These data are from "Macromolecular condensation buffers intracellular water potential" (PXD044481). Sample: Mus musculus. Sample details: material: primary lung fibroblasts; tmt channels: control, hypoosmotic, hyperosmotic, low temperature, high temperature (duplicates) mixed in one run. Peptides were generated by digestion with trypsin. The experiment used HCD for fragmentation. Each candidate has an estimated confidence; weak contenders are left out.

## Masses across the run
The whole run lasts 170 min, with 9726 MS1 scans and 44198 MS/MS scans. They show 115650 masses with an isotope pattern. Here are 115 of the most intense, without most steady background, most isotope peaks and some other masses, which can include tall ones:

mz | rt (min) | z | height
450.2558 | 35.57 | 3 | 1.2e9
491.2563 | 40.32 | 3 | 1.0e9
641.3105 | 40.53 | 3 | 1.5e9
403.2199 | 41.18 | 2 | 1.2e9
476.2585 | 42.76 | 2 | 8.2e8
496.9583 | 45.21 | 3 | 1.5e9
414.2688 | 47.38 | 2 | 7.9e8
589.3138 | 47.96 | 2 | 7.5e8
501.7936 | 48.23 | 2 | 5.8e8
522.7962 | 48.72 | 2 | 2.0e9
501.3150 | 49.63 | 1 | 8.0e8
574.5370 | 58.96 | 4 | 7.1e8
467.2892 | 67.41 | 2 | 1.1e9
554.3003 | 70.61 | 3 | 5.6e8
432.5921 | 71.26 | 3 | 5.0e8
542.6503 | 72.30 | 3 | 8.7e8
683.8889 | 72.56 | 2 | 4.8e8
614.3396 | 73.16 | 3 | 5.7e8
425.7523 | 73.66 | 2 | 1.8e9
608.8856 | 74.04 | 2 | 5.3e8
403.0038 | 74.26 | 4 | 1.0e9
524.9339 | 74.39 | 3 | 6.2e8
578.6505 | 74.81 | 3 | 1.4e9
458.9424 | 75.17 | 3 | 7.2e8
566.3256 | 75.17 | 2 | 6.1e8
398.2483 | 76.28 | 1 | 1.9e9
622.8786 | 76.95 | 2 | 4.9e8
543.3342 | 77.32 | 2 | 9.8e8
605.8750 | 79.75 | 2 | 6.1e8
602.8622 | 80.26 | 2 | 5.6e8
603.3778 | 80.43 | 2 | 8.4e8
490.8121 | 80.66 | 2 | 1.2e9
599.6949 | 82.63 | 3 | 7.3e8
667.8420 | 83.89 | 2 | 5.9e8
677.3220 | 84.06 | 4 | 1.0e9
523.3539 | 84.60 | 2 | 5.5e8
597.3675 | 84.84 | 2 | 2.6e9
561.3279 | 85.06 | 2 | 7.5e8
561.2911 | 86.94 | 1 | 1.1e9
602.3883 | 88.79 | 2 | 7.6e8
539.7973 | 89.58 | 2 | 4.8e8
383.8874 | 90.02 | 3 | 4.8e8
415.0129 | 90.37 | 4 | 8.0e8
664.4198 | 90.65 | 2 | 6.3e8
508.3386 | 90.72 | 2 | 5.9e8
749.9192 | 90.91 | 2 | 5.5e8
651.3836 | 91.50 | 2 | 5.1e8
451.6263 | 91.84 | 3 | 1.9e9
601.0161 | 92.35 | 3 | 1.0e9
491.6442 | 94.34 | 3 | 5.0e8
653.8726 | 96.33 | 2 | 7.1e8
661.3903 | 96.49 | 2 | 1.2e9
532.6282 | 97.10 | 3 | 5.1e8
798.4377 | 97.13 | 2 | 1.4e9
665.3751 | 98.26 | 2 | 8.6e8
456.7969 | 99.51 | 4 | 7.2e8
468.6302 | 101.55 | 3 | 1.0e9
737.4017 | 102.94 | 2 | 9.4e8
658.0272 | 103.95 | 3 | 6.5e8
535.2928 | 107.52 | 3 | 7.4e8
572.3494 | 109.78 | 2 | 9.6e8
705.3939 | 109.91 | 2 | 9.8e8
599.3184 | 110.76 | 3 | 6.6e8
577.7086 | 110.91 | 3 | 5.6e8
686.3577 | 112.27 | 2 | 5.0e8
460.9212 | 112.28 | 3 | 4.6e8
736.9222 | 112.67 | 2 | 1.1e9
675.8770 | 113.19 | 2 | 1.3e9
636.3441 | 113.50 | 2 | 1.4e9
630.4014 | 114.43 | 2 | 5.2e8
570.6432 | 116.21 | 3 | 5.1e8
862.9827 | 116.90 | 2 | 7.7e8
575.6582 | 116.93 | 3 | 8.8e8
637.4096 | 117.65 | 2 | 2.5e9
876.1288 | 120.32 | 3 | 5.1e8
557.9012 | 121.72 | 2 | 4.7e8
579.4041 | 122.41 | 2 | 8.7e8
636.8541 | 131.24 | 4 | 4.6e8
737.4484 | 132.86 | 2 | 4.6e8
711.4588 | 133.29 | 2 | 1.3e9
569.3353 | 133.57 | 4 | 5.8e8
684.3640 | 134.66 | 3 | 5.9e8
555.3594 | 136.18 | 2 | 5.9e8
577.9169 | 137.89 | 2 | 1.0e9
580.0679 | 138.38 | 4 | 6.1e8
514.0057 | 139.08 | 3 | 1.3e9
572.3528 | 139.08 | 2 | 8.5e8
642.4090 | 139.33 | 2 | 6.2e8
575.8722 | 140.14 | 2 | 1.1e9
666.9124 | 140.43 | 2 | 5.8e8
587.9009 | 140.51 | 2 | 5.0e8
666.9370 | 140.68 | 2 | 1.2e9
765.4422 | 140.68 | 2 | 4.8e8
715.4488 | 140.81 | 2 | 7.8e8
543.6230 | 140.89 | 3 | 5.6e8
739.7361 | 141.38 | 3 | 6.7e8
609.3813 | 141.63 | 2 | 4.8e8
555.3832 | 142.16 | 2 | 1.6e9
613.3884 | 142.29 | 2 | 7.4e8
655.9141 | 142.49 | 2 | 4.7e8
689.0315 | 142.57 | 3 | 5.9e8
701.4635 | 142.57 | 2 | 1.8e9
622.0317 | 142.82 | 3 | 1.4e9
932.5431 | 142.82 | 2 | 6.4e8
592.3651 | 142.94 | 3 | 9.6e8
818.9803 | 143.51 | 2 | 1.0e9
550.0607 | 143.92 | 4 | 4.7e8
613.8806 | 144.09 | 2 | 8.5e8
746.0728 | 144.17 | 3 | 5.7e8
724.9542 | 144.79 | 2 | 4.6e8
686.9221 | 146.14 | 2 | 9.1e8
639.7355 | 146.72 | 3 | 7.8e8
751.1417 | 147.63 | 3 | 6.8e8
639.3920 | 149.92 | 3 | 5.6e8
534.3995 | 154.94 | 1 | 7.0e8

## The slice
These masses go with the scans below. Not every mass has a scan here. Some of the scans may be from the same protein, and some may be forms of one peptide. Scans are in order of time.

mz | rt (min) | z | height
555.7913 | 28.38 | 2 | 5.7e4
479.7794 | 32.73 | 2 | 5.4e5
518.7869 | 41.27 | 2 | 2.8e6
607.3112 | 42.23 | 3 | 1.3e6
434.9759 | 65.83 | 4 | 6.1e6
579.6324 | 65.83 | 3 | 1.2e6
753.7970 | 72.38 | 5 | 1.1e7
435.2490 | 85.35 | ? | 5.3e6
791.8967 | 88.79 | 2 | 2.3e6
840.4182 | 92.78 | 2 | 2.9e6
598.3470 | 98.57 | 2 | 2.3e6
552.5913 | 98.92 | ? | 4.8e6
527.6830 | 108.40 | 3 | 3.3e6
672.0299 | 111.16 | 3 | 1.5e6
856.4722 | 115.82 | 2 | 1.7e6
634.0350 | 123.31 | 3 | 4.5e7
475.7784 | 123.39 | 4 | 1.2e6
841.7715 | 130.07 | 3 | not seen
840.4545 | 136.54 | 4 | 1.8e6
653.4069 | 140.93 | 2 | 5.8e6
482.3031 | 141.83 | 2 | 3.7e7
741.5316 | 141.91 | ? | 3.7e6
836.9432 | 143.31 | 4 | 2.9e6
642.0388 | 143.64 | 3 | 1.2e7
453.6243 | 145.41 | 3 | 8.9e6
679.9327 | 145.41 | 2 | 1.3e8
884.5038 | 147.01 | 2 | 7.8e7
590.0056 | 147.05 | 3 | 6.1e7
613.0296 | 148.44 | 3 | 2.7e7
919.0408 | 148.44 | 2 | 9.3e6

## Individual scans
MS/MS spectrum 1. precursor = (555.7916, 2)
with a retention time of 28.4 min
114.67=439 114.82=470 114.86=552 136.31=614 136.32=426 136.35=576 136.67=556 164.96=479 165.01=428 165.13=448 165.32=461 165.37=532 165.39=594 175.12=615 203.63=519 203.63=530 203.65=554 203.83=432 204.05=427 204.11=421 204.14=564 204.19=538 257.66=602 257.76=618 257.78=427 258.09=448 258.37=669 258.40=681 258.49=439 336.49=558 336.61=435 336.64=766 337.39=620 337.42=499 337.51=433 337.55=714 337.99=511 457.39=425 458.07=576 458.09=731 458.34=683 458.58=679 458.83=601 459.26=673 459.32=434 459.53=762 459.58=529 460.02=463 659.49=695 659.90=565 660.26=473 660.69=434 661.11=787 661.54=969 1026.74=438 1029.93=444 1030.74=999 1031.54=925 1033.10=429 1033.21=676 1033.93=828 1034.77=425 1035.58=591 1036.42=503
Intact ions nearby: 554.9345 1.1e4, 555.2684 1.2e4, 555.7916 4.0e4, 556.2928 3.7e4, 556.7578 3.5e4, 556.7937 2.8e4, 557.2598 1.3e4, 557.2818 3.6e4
Potential peptides: no peptide assigned

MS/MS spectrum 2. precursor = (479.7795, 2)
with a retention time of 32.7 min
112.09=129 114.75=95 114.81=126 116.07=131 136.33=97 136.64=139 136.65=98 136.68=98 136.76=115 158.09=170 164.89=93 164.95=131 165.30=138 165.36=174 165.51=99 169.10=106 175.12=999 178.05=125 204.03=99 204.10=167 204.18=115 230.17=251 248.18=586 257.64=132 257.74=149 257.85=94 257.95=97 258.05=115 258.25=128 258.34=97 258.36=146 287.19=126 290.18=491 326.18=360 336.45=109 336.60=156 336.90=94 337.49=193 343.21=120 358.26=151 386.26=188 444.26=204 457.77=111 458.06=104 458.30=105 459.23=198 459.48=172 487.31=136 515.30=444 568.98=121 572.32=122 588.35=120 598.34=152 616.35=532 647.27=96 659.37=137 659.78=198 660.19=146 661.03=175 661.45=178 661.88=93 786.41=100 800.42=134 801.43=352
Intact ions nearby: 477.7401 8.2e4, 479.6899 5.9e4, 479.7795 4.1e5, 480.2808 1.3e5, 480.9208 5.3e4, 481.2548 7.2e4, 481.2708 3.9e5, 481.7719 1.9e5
Potential peptides:
- (+229.16)-GVETPAR [95%]
Fragment assignments: 175.12 is y(1), 343.21 is y(3), 444.26 is y(4), 287.19 is b(1), 386.26 is b(2), 515.30 is b(3), 616.35 is b(4), 158.09 is y(1)-NH3, 326.18 is y(3)-NH3, 598.34 is b(4)-H2O, 358.26 is a(2), 487.31 is a(3), 588.35 is a(4), 112.09 is Imm-R-NH3, 230.17 is tag ion

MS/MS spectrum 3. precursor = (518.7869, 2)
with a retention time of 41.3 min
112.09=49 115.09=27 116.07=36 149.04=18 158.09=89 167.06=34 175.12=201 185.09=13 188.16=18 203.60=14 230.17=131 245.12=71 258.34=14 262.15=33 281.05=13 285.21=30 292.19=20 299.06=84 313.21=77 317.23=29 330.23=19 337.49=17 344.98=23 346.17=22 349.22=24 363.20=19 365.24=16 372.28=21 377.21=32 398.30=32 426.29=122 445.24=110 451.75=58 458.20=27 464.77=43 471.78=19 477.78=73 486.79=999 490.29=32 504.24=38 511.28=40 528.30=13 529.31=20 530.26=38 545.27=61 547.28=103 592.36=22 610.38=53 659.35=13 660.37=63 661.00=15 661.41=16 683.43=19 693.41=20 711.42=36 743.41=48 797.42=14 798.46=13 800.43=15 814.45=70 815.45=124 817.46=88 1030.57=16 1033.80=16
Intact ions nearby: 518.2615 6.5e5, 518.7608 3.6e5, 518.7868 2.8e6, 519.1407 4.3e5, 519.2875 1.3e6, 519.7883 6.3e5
Potential peptides:
- (+229.16)-M(+15.99)LPSTSR [98%]
Fragment assignments: 175.12 is y(1), 262.15 is y(2), 363.20 is y(3), 547.28 is y(5), 660.37 is y(6), 377.21 is b(1), 490.29 is b(2), 158.09 is y(1)-NH3, 245.12 is y(2)-NH3, 346.17 is y(3)-NH3, 530.26 is y(5)-NH3, 426.29 is b(2)-CH4SO, 610.38 is b(4)-CH4SO, 711.42 is b(5)-CH4SO, 798.46 is b(6)-CH4SO, 486.79 is parent-CH4SO++, 112.09 is Imm-R-NH3, 230.17 is tag ion

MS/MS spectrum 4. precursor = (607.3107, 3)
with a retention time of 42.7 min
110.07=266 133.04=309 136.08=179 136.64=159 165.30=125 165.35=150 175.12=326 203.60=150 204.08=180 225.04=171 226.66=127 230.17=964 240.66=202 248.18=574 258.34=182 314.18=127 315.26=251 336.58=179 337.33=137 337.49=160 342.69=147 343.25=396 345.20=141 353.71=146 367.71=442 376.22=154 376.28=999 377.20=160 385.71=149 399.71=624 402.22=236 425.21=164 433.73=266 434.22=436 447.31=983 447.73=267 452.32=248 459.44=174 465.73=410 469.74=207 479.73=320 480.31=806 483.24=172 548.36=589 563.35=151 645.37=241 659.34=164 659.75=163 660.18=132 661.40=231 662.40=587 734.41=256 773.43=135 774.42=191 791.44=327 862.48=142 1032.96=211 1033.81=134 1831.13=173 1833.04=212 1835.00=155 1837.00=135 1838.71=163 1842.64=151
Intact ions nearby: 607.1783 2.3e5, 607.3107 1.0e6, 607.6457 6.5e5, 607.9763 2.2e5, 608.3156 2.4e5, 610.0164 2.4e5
Potential peptides:
- (+229.16)-IHM(+15.99)GNC(+57.02)AENTAK(+229.16) [99%]
Fragment assignments: 376.28 is y(1), 447.31 is y(2), 548.36 is y(3), 662.40 is y(4), 791.44 is y(5), 862.48 is y(6), 343.25 is b(1), 480.31 is b(2), 240.66 is b(2)++, 314.18 is b(3)++, 342.69 is b(4)++, 399.71 is b(5)++, 479.73 is b(6)++, 645.37 is y(4)-NH3, 773.43 is y(5)-H2O, 774.42 is y(5)-NH3, 563.35 is b(3)-CH4SO, 734.41 is b(5)-CH4SO, 315.26 is a(1), 452.32 is a(2), 110.07 is Imm-H, 133.04 is Imm-C(cam), 230.17 is tag ion

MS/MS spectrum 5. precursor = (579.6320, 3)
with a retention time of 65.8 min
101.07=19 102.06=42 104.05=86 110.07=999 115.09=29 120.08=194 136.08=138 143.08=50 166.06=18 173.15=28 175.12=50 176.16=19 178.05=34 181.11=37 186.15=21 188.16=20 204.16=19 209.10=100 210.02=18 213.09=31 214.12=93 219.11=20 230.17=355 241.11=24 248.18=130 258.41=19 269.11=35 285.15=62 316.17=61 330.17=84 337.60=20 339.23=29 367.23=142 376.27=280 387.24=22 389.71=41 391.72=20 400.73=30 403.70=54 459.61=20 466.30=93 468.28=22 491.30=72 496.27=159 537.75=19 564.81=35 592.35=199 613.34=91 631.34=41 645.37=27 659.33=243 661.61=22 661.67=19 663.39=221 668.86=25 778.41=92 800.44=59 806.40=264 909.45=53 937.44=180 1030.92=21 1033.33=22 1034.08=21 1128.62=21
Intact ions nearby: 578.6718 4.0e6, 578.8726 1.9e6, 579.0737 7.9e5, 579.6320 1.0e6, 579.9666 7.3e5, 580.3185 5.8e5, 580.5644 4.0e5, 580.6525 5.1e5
Potential peptides:
- (+229.16)-HEYFMHATDK(+229.16) [99%]
Fragment assignments: 376.27 is y(1), 491.30 is y(2), 592.35 is y(3), 663.39 is y(4), 800.44 is y(5), 400.73 is y(5)++, 367.23 is b(1), 496.27 is b(2), 659.33 is b(3), 330.17 is b(3)++, 806.40 is b(4), 403.70 is b(4)++, 937.44 is b(5), 537.75 is b(6)++, 645.37 is y(4)-H2O, 391.72 is y(5)-H2O++, 339.23 is a(1), 468.28 is a(2), 631.34 is a(3), 778.41 is a(4), 909.45 is a(5), 181.11 is int HA-CO, 209.10 is int HA, 241.11 is int MH-CO, 269.11 is int MH, 102.06 is Imm-E, 104.05 is Imm-M, 110.07 is Imm-H, 120.08 is Imm-F, 136.08 is Imm-Y, 230.17 is tag ion

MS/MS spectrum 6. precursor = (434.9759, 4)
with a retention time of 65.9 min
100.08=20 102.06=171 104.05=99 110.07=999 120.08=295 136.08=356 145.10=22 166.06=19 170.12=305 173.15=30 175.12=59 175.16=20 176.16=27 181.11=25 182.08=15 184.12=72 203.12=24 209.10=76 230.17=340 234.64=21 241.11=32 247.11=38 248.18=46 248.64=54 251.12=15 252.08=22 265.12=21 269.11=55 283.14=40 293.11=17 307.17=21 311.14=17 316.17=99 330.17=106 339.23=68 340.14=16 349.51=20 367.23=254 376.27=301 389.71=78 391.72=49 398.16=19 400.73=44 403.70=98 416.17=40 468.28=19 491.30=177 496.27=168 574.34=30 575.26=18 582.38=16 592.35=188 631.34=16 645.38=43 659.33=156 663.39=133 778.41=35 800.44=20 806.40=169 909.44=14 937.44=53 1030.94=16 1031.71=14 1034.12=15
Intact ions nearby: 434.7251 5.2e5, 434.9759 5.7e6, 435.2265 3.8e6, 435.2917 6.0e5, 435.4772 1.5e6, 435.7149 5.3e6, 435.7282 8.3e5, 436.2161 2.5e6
Same neutral mass as scan 5, at another charge and at about the same time. Recurring here: that scan's b(4)++, b(5), y(1), y(2), y(3), y(4), y(5) and y(5)++.
Potential peptides:
- (+229.16)-HEYFMHATDK(+229.16) [99%]
Fragment assignments: 376.27 is y(1), 491.30 is y(2), 592.35 is y(3), 663.39 is y(4), 800.44 is y(5), 400.73 is y(5)++, 367.23 is b(1), 184.12 is b(1)++, 496.27 is b(2), 248.64 is b(2)++, 659.33 is b(3), 330.17 is b(3)++, 806.40 is b(4), 403.70 is b(4)++, 937.44 is b(5), 574.34 is y(3)-H2O, 645.38 is y(4)-H2O, 391.72 is y(5)-H2O++, 339.23 is a(1), 468.28 is a(2), 631.34 is a(3), 778.41 is a(4), 909.44 is a(5), 181.11 is int HA-CO, 209.10 is int HA, 241.11 is int MH-CO, 265.12 is int EY-CO, 269.11 is int MH, 283.14 is int YF-CO, 293.11 is int EY, 311.14 is int YF, 340.14 is int MHA, 416.17 is int FMH, 102.06 is Imm-E, 104.05 is Imm-M, 110.07 is Imm-H, 120.08 is Imm-F, 136.08 is Imm-Y, 230.17 is tag ion

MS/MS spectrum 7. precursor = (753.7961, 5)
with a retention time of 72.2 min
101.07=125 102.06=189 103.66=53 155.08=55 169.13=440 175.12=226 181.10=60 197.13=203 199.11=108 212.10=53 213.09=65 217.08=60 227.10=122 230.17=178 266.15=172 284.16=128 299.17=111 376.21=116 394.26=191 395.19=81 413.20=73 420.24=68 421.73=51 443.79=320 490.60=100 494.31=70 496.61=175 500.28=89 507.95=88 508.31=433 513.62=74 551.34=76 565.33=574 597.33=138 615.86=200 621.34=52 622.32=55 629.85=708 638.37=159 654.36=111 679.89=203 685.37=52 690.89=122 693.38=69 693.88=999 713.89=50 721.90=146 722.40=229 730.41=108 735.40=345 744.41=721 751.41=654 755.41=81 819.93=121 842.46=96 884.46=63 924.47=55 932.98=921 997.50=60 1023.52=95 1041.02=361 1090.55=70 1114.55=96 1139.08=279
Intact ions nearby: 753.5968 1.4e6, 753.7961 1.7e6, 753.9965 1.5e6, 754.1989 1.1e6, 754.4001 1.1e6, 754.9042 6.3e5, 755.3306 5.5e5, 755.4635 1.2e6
Potential peptides:
- (+229.16)-AK(+229.16)EVENEQTPVSEPEEEK(+229.16)GSQPGPPVER at M+1 [99%]
Fragment assignments: 175.12 is y(1), 500.28 is y(4), 597.33 is y(5), 299.17 is y(5)++, 654.36 is y(6), 751.41 is y(7), 376.21 is y(7)++, 1023.52 is y(10), 690.89 is y(11)++, 755.41 is y(12)++, 819.93 is y(13)++, 884.46 is y(14)++, 932.98 is y(15)++, 622.32 is y(15)+++, 997.50 is y(16)++, 1041.02 is y(17)++, 1090.55 is y(18)++, 1139.08 is y(19)++, 394.26 is b(3)++, 443.79 is b(4)++, 508.31 is b(5)++, 565.33 is b(6)++, 629.85 is b(7)++, 693.88 is b(8)++, 744.41 is b(9)++, 842.46 is b(11)++, 924.47 is y(15)-NH3++, 621.34 is b(7)-NH3++, 685.37 is b(8)-NH3++, 735.40 is b(9)-H2O++, 155.08 is int PG, 169.13 is int PV-CO, 181.10 is int TP-H2O, 197.13 is int PV, 199.11 is int TP, 217.08 is int SE, 227.10 is int EP, 266.15 is int PVS-H2O, 284.16 is int PVS, 413.20 is int PVSE, 101.07 is Imm-Q, 102.06 is Imm-E, 230.17 is tag ion

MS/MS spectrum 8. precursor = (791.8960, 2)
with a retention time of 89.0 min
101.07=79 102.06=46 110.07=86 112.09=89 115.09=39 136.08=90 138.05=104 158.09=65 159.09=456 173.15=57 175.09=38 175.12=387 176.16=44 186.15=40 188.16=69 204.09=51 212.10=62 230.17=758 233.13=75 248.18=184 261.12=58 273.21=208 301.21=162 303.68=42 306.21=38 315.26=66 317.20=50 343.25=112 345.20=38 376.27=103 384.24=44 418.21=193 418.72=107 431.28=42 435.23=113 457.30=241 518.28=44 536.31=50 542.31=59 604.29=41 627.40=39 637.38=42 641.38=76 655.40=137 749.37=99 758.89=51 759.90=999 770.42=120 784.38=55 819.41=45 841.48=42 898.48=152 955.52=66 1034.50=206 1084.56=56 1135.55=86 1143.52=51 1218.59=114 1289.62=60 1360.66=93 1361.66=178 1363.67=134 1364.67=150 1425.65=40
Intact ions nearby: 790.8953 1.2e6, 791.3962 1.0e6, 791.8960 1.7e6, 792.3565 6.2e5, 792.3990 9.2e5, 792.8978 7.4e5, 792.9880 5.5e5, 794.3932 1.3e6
Potential peptides:
- (+229.16)-AM(+15.99)TGVEQWPYR [99%]
Fragment assignments: 175.12 is y(1), 435.23 is y(3), 749.37 is y(5), 1034.50 is y(8), 1135.55 is y(9), 301.21 is b(1), 158.09 is y(1)-NH3, 418.21 is y(3)-NH3, 604.29 is y(4)-NH3, 1218.59 is y(10)-CH4SO, 384.24 is b(2)-CH4SO, 542.31 is b(4)-CH4SO, 641.38 is b(5)-CH4SO, 770.42 is b(6)-CH4SO, 898.48 is b(7)-CH4SO, 1084.56 is b(8)-CH4SO, 273.21 is a(1), 759.90 is parent-CH4SO++, 101.07 is Imm-Q, 102.06 is Imm-E, 112.09 is Imm-R-NH3, 136.08 is Imm-Y, 159.09 is Imm-W, 230.17 is tag ion

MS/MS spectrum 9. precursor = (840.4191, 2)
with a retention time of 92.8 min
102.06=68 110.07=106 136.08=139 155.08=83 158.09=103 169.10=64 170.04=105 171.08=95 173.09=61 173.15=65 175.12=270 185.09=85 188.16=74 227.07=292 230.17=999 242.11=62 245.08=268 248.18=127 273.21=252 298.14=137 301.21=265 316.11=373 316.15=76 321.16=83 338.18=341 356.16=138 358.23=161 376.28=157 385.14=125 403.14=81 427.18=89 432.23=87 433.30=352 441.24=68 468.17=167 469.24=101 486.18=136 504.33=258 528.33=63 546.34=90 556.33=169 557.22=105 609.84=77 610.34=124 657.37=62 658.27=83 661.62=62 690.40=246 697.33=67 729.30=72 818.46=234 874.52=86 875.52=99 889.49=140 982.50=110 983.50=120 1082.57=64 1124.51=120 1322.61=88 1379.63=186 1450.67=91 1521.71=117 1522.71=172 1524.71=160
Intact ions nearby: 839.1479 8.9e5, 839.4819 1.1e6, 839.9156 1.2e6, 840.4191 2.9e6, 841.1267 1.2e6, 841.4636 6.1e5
Potential peptides:
- (+229.16)-AGPTPAEEVMEYR at M+1 [99%]
Fragment assignments: 175.12 is y(1), 338.18 is y(2), 697.33 is y(5), 301.21 is b(1), 358.23 is b(2), 556.33 is b(4), 982.50 is b(8), 158.09 is y(1)-NH3, 321.16 is y(2)-NH3, 273.21 is a(1), 528.33 is a(4), 298.14 is int PAE, 427.18 is int PAEE, 102.06 is Imm-E, 136.08 is Imm-Y, 230.17 is tag ion, 983.50 is b(8) isotope

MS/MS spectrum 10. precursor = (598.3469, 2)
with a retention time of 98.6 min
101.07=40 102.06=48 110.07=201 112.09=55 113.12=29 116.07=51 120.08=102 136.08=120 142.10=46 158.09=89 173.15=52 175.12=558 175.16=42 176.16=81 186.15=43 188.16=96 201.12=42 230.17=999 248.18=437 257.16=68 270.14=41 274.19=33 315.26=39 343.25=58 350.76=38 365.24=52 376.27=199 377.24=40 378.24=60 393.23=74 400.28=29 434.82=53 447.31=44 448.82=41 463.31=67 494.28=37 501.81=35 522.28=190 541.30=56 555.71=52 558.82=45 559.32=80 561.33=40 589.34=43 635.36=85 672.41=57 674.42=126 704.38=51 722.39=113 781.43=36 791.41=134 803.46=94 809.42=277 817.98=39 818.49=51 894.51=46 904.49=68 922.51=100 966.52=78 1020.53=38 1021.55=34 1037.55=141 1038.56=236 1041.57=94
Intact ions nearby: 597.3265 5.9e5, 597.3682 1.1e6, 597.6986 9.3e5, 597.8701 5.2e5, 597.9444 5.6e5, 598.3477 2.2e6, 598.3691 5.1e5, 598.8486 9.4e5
Potential peptides:
- (+229.16)-YEISSLVR [99%]
Fragment assignments: 175.12 is y(1), 274.19 is y(2), 561.33 is y(5), 674.42 is y(6), 803.46 is y(7), 393.23 is b(1), 522.28 is b(2), 635.36 is b(3), 722.39 is b(4), 809.42 is b(5), 922.51 is b(6), 158.09 is y(1)-NH3, 257.16 is y(2)-NH3, 704.38 is b(4)-H2O, 791.41 is b(5)-H2O, 904.49 is b(6)-H2O, 365.24 is a(1), 494.28 is a(2), 781.43 is a(5), 894.51 is a(6), 589.34 is parent-H2O++, 102.06 is Imm-E, 112.09 is Imm-R-NH3, 136.08 is Imm-Y, 230.17 is tag ion

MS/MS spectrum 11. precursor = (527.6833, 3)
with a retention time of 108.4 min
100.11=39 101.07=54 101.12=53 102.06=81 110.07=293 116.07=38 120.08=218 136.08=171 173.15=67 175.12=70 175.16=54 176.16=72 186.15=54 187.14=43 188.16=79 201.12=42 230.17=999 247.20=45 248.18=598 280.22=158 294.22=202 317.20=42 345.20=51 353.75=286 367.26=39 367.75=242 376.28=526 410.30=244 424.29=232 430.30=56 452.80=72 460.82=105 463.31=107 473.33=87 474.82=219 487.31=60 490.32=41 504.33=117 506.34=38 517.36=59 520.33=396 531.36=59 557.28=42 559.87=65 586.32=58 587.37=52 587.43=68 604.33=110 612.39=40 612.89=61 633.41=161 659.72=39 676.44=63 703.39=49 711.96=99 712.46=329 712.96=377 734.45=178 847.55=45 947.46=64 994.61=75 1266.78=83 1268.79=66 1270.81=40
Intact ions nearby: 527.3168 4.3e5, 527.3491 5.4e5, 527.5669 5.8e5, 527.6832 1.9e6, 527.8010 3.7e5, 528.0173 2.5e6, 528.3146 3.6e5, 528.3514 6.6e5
Potential peptides:
- (+229.16)-K(+229.16)FLTLGSK(+229.16) [99%]
Fragment assignments: 376.28 is y(1), 463.31 is y(2), 520.33 is y(3), 633.41 is y(4), 734.45 is y(5), 847.55 is y(6), 994.61 is y(7), 587.43 is b(1), 294.22 is b(1)++, 367.75 is b(2)++, 424.29 is b(3)++, 474.82 is b(4)++, 531.36 is b(5)++, 559.87 is b(6)++, 120.08 is Imm-F, 230.17 is tag ion

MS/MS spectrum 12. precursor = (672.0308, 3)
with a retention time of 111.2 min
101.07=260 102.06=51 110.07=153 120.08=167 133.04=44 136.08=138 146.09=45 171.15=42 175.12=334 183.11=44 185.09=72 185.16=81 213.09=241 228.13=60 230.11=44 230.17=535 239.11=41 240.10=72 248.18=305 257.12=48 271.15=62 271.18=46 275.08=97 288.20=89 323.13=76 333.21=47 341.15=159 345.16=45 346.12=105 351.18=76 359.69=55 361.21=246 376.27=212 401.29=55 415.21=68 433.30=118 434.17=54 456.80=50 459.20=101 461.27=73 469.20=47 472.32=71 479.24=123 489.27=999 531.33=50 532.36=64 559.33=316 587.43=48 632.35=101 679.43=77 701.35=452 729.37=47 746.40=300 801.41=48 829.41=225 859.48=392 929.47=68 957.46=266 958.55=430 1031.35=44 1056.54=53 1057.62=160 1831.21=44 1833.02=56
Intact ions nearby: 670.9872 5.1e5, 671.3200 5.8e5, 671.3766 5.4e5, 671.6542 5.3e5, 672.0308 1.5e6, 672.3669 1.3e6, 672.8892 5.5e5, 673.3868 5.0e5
Potential peptides:
- (+229.16)-MQPDQQVVINC(+57.02)AIIR [99%]
Fragment assignments: 175.12 is y(1), 288.20 is y(2), 401.29 is y(3), 472.32 is y(4), 632.35 is y(5), 746.40 is y(6), 859.48 is y(7), 958.55 is y(8), 1057.62 is y(9), 361.21 is b(1), 489.27 is b(2), 701.35 is b(4), 829.41 is b(5), 957.46 is b(6), 1056.54 is b(7), 271.18 is y(2)-NH3, 729.37 is y(6)-NH3, 333.21 is a(1), 461.27 is a(2), 801.41 is a(5), 929.47 is a(6), 185.09 is int PD-CO, 213.09 is int PD, 228.13 is int QV, 257.12 is int QQ, 275.08 is int NC(+57.02), 341.15 is int QPD, 345.16 is int C(+57.02)AI, 346.12 is int NC(+57.02)A, 459.20 is int INC(+57.02)A, 469.20 is int QPDQ, 101.07 is Imm-Q, 133.04 is Imm-C(cam), 230.17 is tag ion

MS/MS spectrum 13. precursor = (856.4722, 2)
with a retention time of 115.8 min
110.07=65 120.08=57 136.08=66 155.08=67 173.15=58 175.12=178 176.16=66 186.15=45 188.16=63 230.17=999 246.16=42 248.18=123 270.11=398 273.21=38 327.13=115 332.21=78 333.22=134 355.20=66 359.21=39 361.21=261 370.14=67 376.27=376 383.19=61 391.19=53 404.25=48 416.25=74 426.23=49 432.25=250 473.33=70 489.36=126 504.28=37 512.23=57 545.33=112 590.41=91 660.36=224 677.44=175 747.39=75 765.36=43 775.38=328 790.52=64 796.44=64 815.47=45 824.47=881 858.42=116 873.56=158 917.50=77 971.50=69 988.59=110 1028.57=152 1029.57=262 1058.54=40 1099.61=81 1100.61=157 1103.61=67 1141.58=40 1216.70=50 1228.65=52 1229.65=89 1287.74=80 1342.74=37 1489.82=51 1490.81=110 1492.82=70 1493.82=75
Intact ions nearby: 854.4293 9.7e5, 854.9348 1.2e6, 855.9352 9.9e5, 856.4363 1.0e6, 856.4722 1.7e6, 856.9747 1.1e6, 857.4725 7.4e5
Potential peptides:
- (+229.16)-MALDDM(+15.99)ISTLK(+229.16) [99%]
Fragment assignments: 376.27 is y(1), 489.36 is y(2), 590.41 is y(3), 677.44 is y(4), 790.52 is y(5), 361.21 is b(1), 432.25 is b(2), 545.33 is b(3), 660.36 is b(4), 775.38 is b(5), 873.56 is y(6)-CH4SO, 988.59 is y(7)-CH4SO, 1103.61 is y(8)-CH4SO, 1216.70 is y(9)-CH4SO, 1287.74 is y(10)-CH4SO, 858.42 is b(6)-CH4SO, 971.50 is b(7)-CH4SO, 1058.54 is b(8)-CH4SO, 333.22 is a(1), 404.25 is a(2), 747.39 is a(5), 824.47 is parent-CH4SO++, 230.17 is tag ion

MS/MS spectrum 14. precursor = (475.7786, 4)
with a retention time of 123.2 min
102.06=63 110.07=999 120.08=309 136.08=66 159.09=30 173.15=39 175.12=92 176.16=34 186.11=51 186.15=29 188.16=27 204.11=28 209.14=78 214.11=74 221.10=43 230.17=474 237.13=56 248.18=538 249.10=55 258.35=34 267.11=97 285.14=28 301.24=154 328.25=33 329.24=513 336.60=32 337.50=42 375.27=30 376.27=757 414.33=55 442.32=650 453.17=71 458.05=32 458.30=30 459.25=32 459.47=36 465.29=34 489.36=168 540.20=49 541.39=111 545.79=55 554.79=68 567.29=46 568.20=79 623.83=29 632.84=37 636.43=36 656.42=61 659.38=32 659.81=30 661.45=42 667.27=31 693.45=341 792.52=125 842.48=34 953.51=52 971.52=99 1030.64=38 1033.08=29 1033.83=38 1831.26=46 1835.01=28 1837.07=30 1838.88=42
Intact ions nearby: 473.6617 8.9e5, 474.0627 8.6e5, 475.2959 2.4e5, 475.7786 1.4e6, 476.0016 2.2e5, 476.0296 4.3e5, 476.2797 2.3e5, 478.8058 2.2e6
Potential peptides:
- (+229.16)-VLVDGEEHVGFLK(+229.16) [99%]
Fragment assignments: 376.27 is y(1), 489.36 is y(2), 636.43 is y(3), 693.45 is y(4), 792.52 is y(5), 465.29 is y(6)++, 329.24 is b(1), 442.32 is b(2), 541.39 is b(3), 656.42 is b(4), 842.48 is b(6), 971.52 is b(7), 554.79 is b(8)++, 632.84 is b(10)++, 953.51 is b(7)-H2O, 545.79 is b(8)-H2O++, 623.83 is b(10)-H2O++, 301.24 is a(1), 414.33 is a(2), 209.14 is int HV-CO, 237.13 is int HV, 249.10 is int EH-H2O, 267.11 is int EH, 453.17 is int GEEH, 102.06 is Imm-E, 110.07 is Imm-H, 120.08 is Imm-F, 230.17 is tag ion

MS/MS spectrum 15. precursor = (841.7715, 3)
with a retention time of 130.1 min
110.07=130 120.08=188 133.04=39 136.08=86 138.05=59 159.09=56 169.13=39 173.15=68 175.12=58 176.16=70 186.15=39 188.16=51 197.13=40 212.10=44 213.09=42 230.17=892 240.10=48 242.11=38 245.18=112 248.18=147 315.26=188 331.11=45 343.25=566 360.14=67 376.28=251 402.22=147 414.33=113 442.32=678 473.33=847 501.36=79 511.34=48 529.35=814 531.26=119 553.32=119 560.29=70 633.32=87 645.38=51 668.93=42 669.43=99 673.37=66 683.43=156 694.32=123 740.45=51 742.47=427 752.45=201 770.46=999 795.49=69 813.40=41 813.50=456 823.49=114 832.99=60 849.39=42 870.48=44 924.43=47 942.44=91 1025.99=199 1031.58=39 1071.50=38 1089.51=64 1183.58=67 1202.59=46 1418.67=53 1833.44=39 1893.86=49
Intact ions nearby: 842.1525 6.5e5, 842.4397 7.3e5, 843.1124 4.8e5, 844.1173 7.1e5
Potential peptides:
- (+229.16)-GDEYFTFITDC(+57.02)K(+229.16)DPK(+229.16) [99%]
Fragment assignments: 376.28 is y(1), 473.33 is y(2), 553.32 is y(5)++, 402.22 is b(2), 531.26 is b(3), 694.32 is b(4), 942.44 is b(6), 1089.51 is b(7), 1202.59 is b(8), 1418.67 is b(10), 1025.99 is b(13)++, 924.43 is b(6)-H2O, 1071.50 is b(7)-H2O, 633.32 is int DC(+57.02)K(+229.16), 120.08 is Imm-F, 133.04 is Imm-C(cam), 136.08 is Imm-Y, 230.17 is tag ion

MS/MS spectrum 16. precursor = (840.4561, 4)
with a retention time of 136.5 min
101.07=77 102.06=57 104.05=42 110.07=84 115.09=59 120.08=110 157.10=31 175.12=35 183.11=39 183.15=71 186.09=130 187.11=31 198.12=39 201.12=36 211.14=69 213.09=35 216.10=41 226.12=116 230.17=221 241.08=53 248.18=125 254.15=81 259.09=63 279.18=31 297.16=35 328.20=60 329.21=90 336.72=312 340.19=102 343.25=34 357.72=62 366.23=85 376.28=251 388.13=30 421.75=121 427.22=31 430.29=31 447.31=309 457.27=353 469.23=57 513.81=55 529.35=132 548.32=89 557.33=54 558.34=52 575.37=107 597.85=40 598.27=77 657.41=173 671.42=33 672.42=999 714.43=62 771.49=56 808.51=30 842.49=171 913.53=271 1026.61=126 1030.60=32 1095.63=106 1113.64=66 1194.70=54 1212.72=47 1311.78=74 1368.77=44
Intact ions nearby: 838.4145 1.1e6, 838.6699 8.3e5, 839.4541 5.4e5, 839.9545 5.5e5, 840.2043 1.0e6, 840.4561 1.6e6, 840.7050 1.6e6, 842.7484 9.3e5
Potential peptides:
- (+229.16)-LSVQGQAISVVGSQSTMSPLEEEVPQAK(+229.16) at M+1 [98%]
Fragment assignments: 376.28 is y(1), 447.31 is y(2), 575.37 is y(3), 672.42 is y(4), 336.72 is y(4)++, 771.49 is y(5), 343.25 is b(1), 430.29 is b(2), 529.35 is b(3), 657.41 is b(4), 714.43 is b(5), 842.49 is b(6), 913.53 is b(7), 1026.61 is b(8), 1113.64 is b(9), 1212.72 is b(10), 1311.78 is b(11), 558.34 is y(3)-NH3, 328.20 is y(4)-NH3++, 1095.63 is b(9)-H2O, 1194.70 is b(10)-H2O, 157.10 is int VG, 183.11 is int IS-H2O, 183.15 is int PL-CO, 186.09 is int QG, 187.11 is int SV, 198.12 is int PQ-CO, 201.12 is int IS, 211.14 is int PL, 216.10 is int SQ, 226.12 is int PQ, 241.08 is int EE-H2O, 259.09 is int EE, 297.16 is int PQA, 340.19 is int PLE, 388.13 is int EEE, 427.22 is int SPLE, 469.23 is int PLEE, 598.27 is int PLEEE, 101.07 is Imm-Q, 102.06 is Imm-E, 104.05 is Imm-M, 230.17 is tag ion

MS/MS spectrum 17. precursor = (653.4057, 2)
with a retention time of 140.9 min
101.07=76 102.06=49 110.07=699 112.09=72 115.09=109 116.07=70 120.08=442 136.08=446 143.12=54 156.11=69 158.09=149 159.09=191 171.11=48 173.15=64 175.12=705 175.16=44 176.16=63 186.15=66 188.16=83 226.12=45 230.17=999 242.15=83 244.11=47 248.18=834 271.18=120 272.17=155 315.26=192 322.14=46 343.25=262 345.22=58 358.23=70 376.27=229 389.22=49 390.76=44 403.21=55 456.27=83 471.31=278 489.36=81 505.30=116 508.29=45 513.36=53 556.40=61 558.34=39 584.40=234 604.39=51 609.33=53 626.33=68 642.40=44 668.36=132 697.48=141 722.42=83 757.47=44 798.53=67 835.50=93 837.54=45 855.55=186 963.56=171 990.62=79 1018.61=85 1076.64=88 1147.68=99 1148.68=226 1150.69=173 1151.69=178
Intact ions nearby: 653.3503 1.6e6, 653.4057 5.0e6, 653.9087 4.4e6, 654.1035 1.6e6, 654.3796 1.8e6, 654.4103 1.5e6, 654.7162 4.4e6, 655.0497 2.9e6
Potential peptides:
- (+229.16)-LQILTGYLR [99%]
Fragment assignments: 175.12 is y(1), 508.29 is y(4), 609.33 is y(5), 722.42 is y(6), 835.50 is y(7), 963.56 is y(8), 343.25 is b(1), 471.31 is b(2), 584.40 is b(3), 697.48 is b(4), 798.53 is b(5), 855.55 is b(6), 1018.61 is b(7), 158.09 is y(1)-NH3, 271.18 is y(2)-NH3, 837.54 is b(6)-H2O, 315.26 is a(1), 556.40 is a(3), 990.62 is a(7), 322.14 is int TGY, 101.07 is Imm-Q, 112.09 is Imm-R-NH3, 136.08 is Imm-Y, 230.17 is tag ion

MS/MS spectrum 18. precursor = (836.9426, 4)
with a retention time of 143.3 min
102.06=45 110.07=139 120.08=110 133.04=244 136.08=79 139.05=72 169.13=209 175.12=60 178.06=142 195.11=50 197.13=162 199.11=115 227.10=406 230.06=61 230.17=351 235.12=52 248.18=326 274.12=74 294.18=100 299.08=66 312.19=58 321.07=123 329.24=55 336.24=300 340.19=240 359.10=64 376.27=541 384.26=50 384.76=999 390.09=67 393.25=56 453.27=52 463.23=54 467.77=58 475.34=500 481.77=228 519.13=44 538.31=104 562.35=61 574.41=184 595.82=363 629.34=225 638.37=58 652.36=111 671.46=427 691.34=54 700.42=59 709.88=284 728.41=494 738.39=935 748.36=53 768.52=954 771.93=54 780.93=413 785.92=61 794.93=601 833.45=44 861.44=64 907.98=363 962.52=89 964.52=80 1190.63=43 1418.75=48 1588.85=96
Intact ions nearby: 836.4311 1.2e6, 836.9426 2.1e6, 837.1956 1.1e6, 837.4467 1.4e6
Potential peptides:
- (+229.16)-VNGEVPHLDLDGLPEIIC(+57.02)C(+57.02)SEPPVVK(+229.16) [99%]
Fragment assignments: 376.27 is y(1), 475.34 is y(2), 574.41 is y(3), 671.46 is y(4), 336.24 is y(4)++, 768.52 is y(5), 384.76 is y(5)++, 329.24 is b(1), 629.34 is b(4), 728.41 is b(5), 962.52 is b(7), 481.77 is b(7)++, 538.31 is b(8)++, 1190.63 is b(9), 595.82 is b(9)++, 652.36 is b(10)++, 1418.75 is b(11), 709.88 is b(11)++, 738.39 is b(12)++, 1588.85 is b(13), 794.93 is b(13)++, 907.98 is b(15)++, 964.52 is b(16)++, 785.92 is b(13)-H2O++, 700.42 is a(5), 169.13 is int VP-CO, 195.11 is int PP, 197.13 is int VP, 199.11 is int PE-CO, 227.10 is int PE, 235.12 is int PH, 274.12 is int IC(+57.02), 294.18 is int PPV, 321.07 is int C(+57.02)C(+57.02), 340.19 is int LPE, 393.25 is int PPVV, 453.27 is int LPEI, 463.23 is int EVPH, 691.34 is int PHLDLD, 102.06 is Imm-E, 110.07 is Imm-H, 133.04 is Imm-C(cam), 230.17 is tag ion

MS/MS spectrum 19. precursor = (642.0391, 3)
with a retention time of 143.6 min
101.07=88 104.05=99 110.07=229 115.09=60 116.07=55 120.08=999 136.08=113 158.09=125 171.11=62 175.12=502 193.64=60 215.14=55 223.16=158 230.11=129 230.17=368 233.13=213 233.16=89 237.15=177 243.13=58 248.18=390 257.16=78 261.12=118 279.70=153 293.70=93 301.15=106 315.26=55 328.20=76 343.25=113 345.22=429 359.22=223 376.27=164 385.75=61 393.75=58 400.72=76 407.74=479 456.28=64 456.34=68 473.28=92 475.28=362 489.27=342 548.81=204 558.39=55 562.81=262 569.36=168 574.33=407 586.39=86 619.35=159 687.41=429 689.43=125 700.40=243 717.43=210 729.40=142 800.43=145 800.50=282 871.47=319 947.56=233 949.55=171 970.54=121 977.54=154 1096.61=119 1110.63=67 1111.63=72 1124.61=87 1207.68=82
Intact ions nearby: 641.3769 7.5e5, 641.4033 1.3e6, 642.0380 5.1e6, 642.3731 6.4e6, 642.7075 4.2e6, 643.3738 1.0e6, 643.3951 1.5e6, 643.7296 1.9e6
Potential peptides:
- (+229.16)-RSLMPYFLLTQAVR [99%]
Fragment assignments: 175.12 is y(1), 345.22 is y(3), 473.28 is y(4), 574.33 is y(5), 687.41 is y(6), 800.50 is y(7), 947.56 is y(8), 1110.63 is y(9), 1207.68 is y(10), 193.64 is b(1)++, 237.15 is b(2)++, 586.39 is b(3), 293.70 is b(3)++, 717.43 is b(4), 359.22 is b(4)++, 407.74 is b(5)++, 977.54 is b(6), 489.27 is b(6)++, 1124.61 is b(7), 562.81 is b(7)++, 619.35 is b(8)++, 158.09 is y(1)-NH3, 257.16 is y(2)-NH3, 328.20 is y(3)-NH3, 569.36 is b(3)-NH3, 700.40 is b(4)-NH3, 558.39 is a(3), 689.43 is a(4), 949.55 is a(6), 1096.61 is a(7), 171.11 is int AV, 215.14 is int LT, 230.11 is int TQ, 233.13 is int PY-CO, 261.12 is int PY, 301.15 is int TQA, 456.28 is int LLTQ, 101.07 is Imm-Q, 104.05 is Imm-M, 120.08 is Imm-F, 136.08 is Imm-Y, 230.17 is tag ion, 1111.63 is y(9) isotope

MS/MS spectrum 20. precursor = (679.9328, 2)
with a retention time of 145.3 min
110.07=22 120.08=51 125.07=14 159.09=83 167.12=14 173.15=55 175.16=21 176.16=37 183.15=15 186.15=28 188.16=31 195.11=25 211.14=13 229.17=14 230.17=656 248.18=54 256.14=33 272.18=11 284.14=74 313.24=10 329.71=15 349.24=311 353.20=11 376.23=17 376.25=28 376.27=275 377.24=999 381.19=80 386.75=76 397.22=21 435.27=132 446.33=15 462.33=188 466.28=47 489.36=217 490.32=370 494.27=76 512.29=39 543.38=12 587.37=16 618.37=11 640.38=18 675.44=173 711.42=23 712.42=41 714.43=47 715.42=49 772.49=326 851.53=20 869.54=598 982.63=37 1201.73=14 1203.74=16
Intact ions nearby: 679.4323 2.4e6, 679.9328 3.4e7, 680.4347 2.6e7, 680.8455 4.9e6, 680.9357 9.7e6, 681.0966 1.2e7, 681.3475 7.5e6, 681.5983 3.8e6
Potential peptides:
- (+229.16)-FIPPWLK(+229.16) [99%]
Fragment assignments: 376.27 is y(1), 489.36 is y(2), 675.44 is y(3), 772.49 is y(4), 386.75 is y(4)++, 869.54 is y(5), 435.27 is y(5)++, 982.63 is y(6), 377.24 is b(1), 490.32 is b(2), 587.37 is b(3), 349.24 is a(1), 462.33 is a(2), 167.12 is int PP-CO, 183.15 is int IP-CO, 195.11 is int PP, 211.14 is int IP, 256.14 is int PW-CO, 284.14 is int PW, 381.19 is int PPW, 397.22 is int PWL, 494.27 is int IPPW, 120.08 is Imm-F, 159.09 is Imm-W, 230.17 is tag ion

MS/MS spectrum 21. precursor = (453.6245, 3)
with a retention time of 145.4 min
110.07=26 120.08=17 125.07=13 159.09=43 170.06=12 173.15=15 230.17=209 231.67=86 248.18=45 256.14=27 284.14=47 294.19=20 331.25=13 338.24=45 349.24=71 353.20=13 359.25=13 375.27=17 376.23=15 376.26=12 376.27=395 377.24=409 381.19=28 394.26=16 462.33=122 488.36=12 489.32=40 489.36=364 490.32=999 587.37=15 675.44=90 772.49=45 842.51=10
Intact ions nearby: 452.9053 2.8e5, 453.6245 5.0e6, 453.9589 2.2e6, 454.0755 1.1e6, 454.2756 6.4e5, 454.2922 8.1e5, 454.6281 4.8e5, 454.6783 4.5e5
Same neutral mass as scan 20, in a different charge state and at about the same time. The peaks in common include scan 20's b(1), b(2), b(3), y(1), y(2), y(3) and y(4).
Potential peptides:
- (+229.16)-FIPPWLK(+229.16) [99%]
Fragment assignments: 376.27 is y(1), 489.36 is y(2), 675.44 is y(3), 772.49 is y(4), 377.24 is b(1), 490.32 is b(2), 587.37 is b(3), 359.25 is y(1)-NH3, 349.24 is a(1), 462.33 is a(2), 256.14 is int PW-CO, 284.14 is int PW, 381.19 is int PPW, 120.08 is Imm-F, 159.09 is Imm-W, 230.17 is tag ion

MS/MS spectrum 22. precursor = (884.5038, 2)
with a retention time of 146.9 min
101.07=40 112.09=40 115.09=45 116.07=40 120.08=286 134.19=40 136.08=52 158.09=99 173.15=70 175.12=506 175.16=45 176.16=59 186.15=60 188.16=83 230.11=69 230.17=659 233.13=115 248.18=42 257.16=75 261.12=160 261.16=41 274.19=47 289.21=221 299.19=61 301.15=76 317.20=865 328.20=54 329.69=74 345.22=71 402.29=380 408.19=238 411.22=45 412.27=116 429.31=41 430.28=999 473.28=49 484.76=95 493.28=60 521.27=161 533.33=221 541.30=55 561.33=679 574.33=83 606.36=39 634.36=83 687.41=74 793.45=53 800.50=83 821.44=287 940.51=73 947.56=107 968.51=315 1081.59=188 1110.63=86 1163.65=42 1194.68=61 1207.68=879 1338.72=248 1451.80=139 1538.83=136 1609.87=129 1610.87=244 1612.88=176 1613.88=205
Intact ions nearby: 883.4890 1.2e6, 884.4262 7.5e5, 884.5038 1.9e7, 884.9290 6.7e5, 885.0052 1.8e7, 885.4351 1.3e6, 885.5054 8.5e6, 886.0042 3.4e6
Compared with scan 19, this peptide measures about 156.10 Da lighter. Shared peaks include that scan's y(3), y(4), y(5), y(6), y(7), y(8), y(9) and y(10). Shifted by that mass: that scan's b(3) to 430.28 (b(2) here), b(4) to 561.33 (b(3) here), b(6) to 821.44 (b(5) here), b(7) to 968.51 (b(6) here).
Potential peptides:
- (+229.16)-SLMPYFLLTQAVR [99%]
Fragment assignments: 175.12 is y(1), 274.19 is y(2), 345.22 is y(3), 473.28 is y(4), 574.33 is y(5), 687.41 is y(6), 800.50 is y(7), 947.56 is y(8), 1110.63 is y(9), 1207.68 is y(10), 1338.72 is y(11), 1451.80 is y(12), 317.20 is b(1), 430.28 is b(2), 561.33 is b(3), 821.44 is b(5), 968.51 is b(6), 1081.59 is b(7), 1194.68 is b(8), 158.09 is y(1)-NH3, 257.16 is y(2)-NH3, 328.20 is y(3)-NH3, 412.27 is b(2)-H2O, 289.21 is a(1), 402.29 is a(2), 533.33 is a(3), 793.45 is a(5), 940.51 is a(6), 230.11 is int TQ, 233.13 is int PY-CO, 261.12 is int PY, 261.16 is int FL, 301.15 is int TQA, 408.19 is int PYF, 521.27 is int PYFL, 634.36 is int PYFLL, 101.07 is Imm-Q, 112.09 is Imm-R-NH3, 120.08 is Imm-F, 136.08 is Imm-Y, 230.17 is tag ion

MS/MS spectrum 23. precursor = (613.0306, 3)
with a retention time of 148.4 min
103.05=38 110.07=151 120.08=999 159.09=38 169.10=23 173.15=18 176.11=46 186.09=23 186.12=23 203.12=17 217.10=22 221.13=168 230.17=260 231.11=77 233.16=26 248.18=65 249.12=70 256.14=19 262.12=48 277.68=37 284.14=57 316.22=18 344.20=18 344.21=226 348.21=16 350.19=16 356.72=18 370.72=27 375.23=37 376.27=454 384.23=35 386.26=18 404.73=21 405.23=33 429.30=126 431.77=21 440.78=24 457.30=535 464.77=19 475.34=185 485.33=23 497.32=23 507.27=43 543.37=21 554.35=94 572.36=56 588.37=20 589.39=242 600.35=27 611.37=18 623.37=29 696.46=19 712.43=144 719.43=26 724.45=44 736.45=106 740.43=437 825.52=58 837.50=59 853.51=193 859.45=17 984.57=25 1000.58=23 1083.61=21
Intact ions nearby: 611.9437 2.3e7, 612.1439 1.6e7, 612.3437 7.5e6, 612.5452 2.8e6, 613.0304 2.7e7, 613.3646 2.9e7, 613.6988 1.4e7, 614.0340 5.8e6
Potential peptides:
- (+229.16)-NLPWLFTFNVK(+229.16) [99%]
Fragment assignments: 376.27 is y(1), 475.34 is y(2), 589.39 is y(3), 736.45 is y(4), 837.50 is y(5), 984.57 is y(6), 344.21 is b(1), 457.30 is b(2), 554.35 is b(3), 740.43 is b(4), 853.51 is b(5), 1000.58 is b(6), 572.36 is y(3)-NH3, 719.43 is y(4)-NH3, 1083.61 is b(7)-H2O, 316.22 is a(1), 429.30 is a(2), 712.43 is a(4), 825.52 is a(5), 221.13 is int FT-CO, 231.11 is int FT-H2O, 249.12 is int FT, 256.14 is int PW-CO, 262.12 is int FN, 284.14 is int PW, 120.08 is Imm-F, 159.09 is Imm-W, 230.17 is tag ion

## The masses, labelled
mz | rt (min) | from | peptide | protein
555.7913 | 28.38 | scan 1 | unassigned | -
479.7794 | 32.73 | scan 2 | (+229.16)-GVETPAR | Dag1
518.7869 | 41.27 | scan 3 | (+229.16)-M(+15.99)LPSTSR | Psmd3
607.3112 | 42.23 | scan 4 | (+229.16)-IHM(+15.99)GNC(+57.02)AENTAK(+229.16) | Acat1
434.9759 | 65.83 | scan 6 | (+229.16)-HEYFMHATDK(+229.16) | Dag1
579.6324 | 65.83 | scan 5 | (+229.16)-HEYFMHATDK(+229.16) | Dag1
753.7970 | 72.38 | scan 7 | (+229.16)-AK(+229.16)EVENEQTPVSEPEEEK(+229.16)GSQPGPPVER at M+1 | Epb41l2
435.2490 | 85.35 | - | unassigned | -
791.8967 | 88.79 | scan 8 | (+229.16)-AM(+15.99)TGVEQWPYR | Cct3
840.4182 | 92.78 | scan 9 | (+229.16)-AGPTPAEEVMEYR at M+1 | Sympk
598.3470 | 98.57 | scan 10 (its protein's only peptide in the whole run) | (+229.16)-YEISSLVR | Acan (rests on one peptide)
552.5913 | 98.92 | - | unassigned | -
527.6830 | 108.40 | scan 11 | (+229.16)-K(+229.16)FLTLGSK(+229.16) | Epb41l2 (or a close relative)
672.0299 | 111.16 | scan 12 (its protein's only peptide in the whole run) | (+229.16)-MQPDQQVVINC(+57.02)AIIR | Vasp (rests on one peptide)
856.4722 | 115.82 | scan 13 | (+229.16)-MALDDM(+15.99)ISTLK(+229.16) | Cct3
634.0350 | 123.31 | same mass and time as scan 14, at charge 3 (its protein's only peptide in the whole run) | (+229.16)-VLVDGEEHVGFLK(+229.16) | Emc7 (rests on one peptide)
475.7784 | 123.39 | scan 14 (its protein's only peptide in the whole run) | (+229.16)-VLVDGEEHVGFLK(+229.16) | Emc7 (rests on one peptide)
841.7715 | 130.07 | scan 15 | (+229.16)-GDEYFTFITDC(+57.02)K(+229.16)DPK(+229.16) | Cct3
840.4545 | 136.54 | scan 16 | (+229.16)-LSVQGQAISVVGSQSTMSPLEEEVPQAK(+229.16) at M+1 | Sympk
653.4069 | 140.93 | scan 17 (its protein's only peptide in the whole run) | (+229.16)-LQILTGYLR | Gpatch11 (rests on one peptide)
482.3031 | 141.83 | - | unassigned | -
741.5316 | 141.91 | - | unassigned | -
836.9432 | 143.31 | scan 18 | (+229.16)-VNGEVPHLDLDGLPEIIC(+57.02)C(+57.02)SEPPVVK(+229.16) | Epb41l2
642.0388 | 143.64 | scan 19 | (+229.16)-RSLMPYFLLTQAVR | Psmd3
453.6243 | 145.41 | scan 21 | (+229.16)-FIPPWLK(+229.16) | Epb41l2
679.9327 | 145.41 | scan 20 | (+229.16)-FIPPWLK(+229.16) | Epb41l2
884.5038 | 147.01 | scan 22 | (+229.16)-SLMPYFLLTQAVR | Psmd3
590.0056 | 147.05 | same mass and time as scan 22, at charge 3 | (+229.16)-SLMPYFLLTQAVR | Psmd3
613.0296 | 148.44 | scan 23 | (+229.16)-NLPWLFTFNVK(+229.16) | Epb41l2
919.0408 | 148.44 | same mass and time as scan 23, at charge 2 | (+229.16)-NLPWLFTFNVK(+229.16) | Epb41l2

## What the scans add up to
- Scans 2, 5 and 6: 2 peptides of Dystroglycan 1 (Dag1, Q62165). These scans cover residues 274-280 and 571-580 of its 893 residues.
- Scans 3, 19 and 22: 3 peptides of 26S proteasome non-ATPase regulatory subunit 3 (Psmd3, P14685). These scans cover residues 96-102 and 351-364 of its 530 residues.
- Scans 7, 11, 18, 20, 21 and 23: 5 peptides of Band 4.1-like protein 2 (Epb41l2, O70318). These scans cover residues 27-54, 76-82, 278-288, 500-507 and 832-857 of its 988 residues. 1 of the peptides could also come from a close relative.
- Scans 8, 13 and 15: 3 peptides of T-complex protein 1 subunit gamma (Cct3, P80318). These scans cover residues 128-138, 356-370 and 428-438 of its 545 residues.
- Scans 9 and 16: 2 peptides of Symplekin (Sympk, Q80X82). These scans cover residues 493-520 and 1197-1209 of its 1288 residues.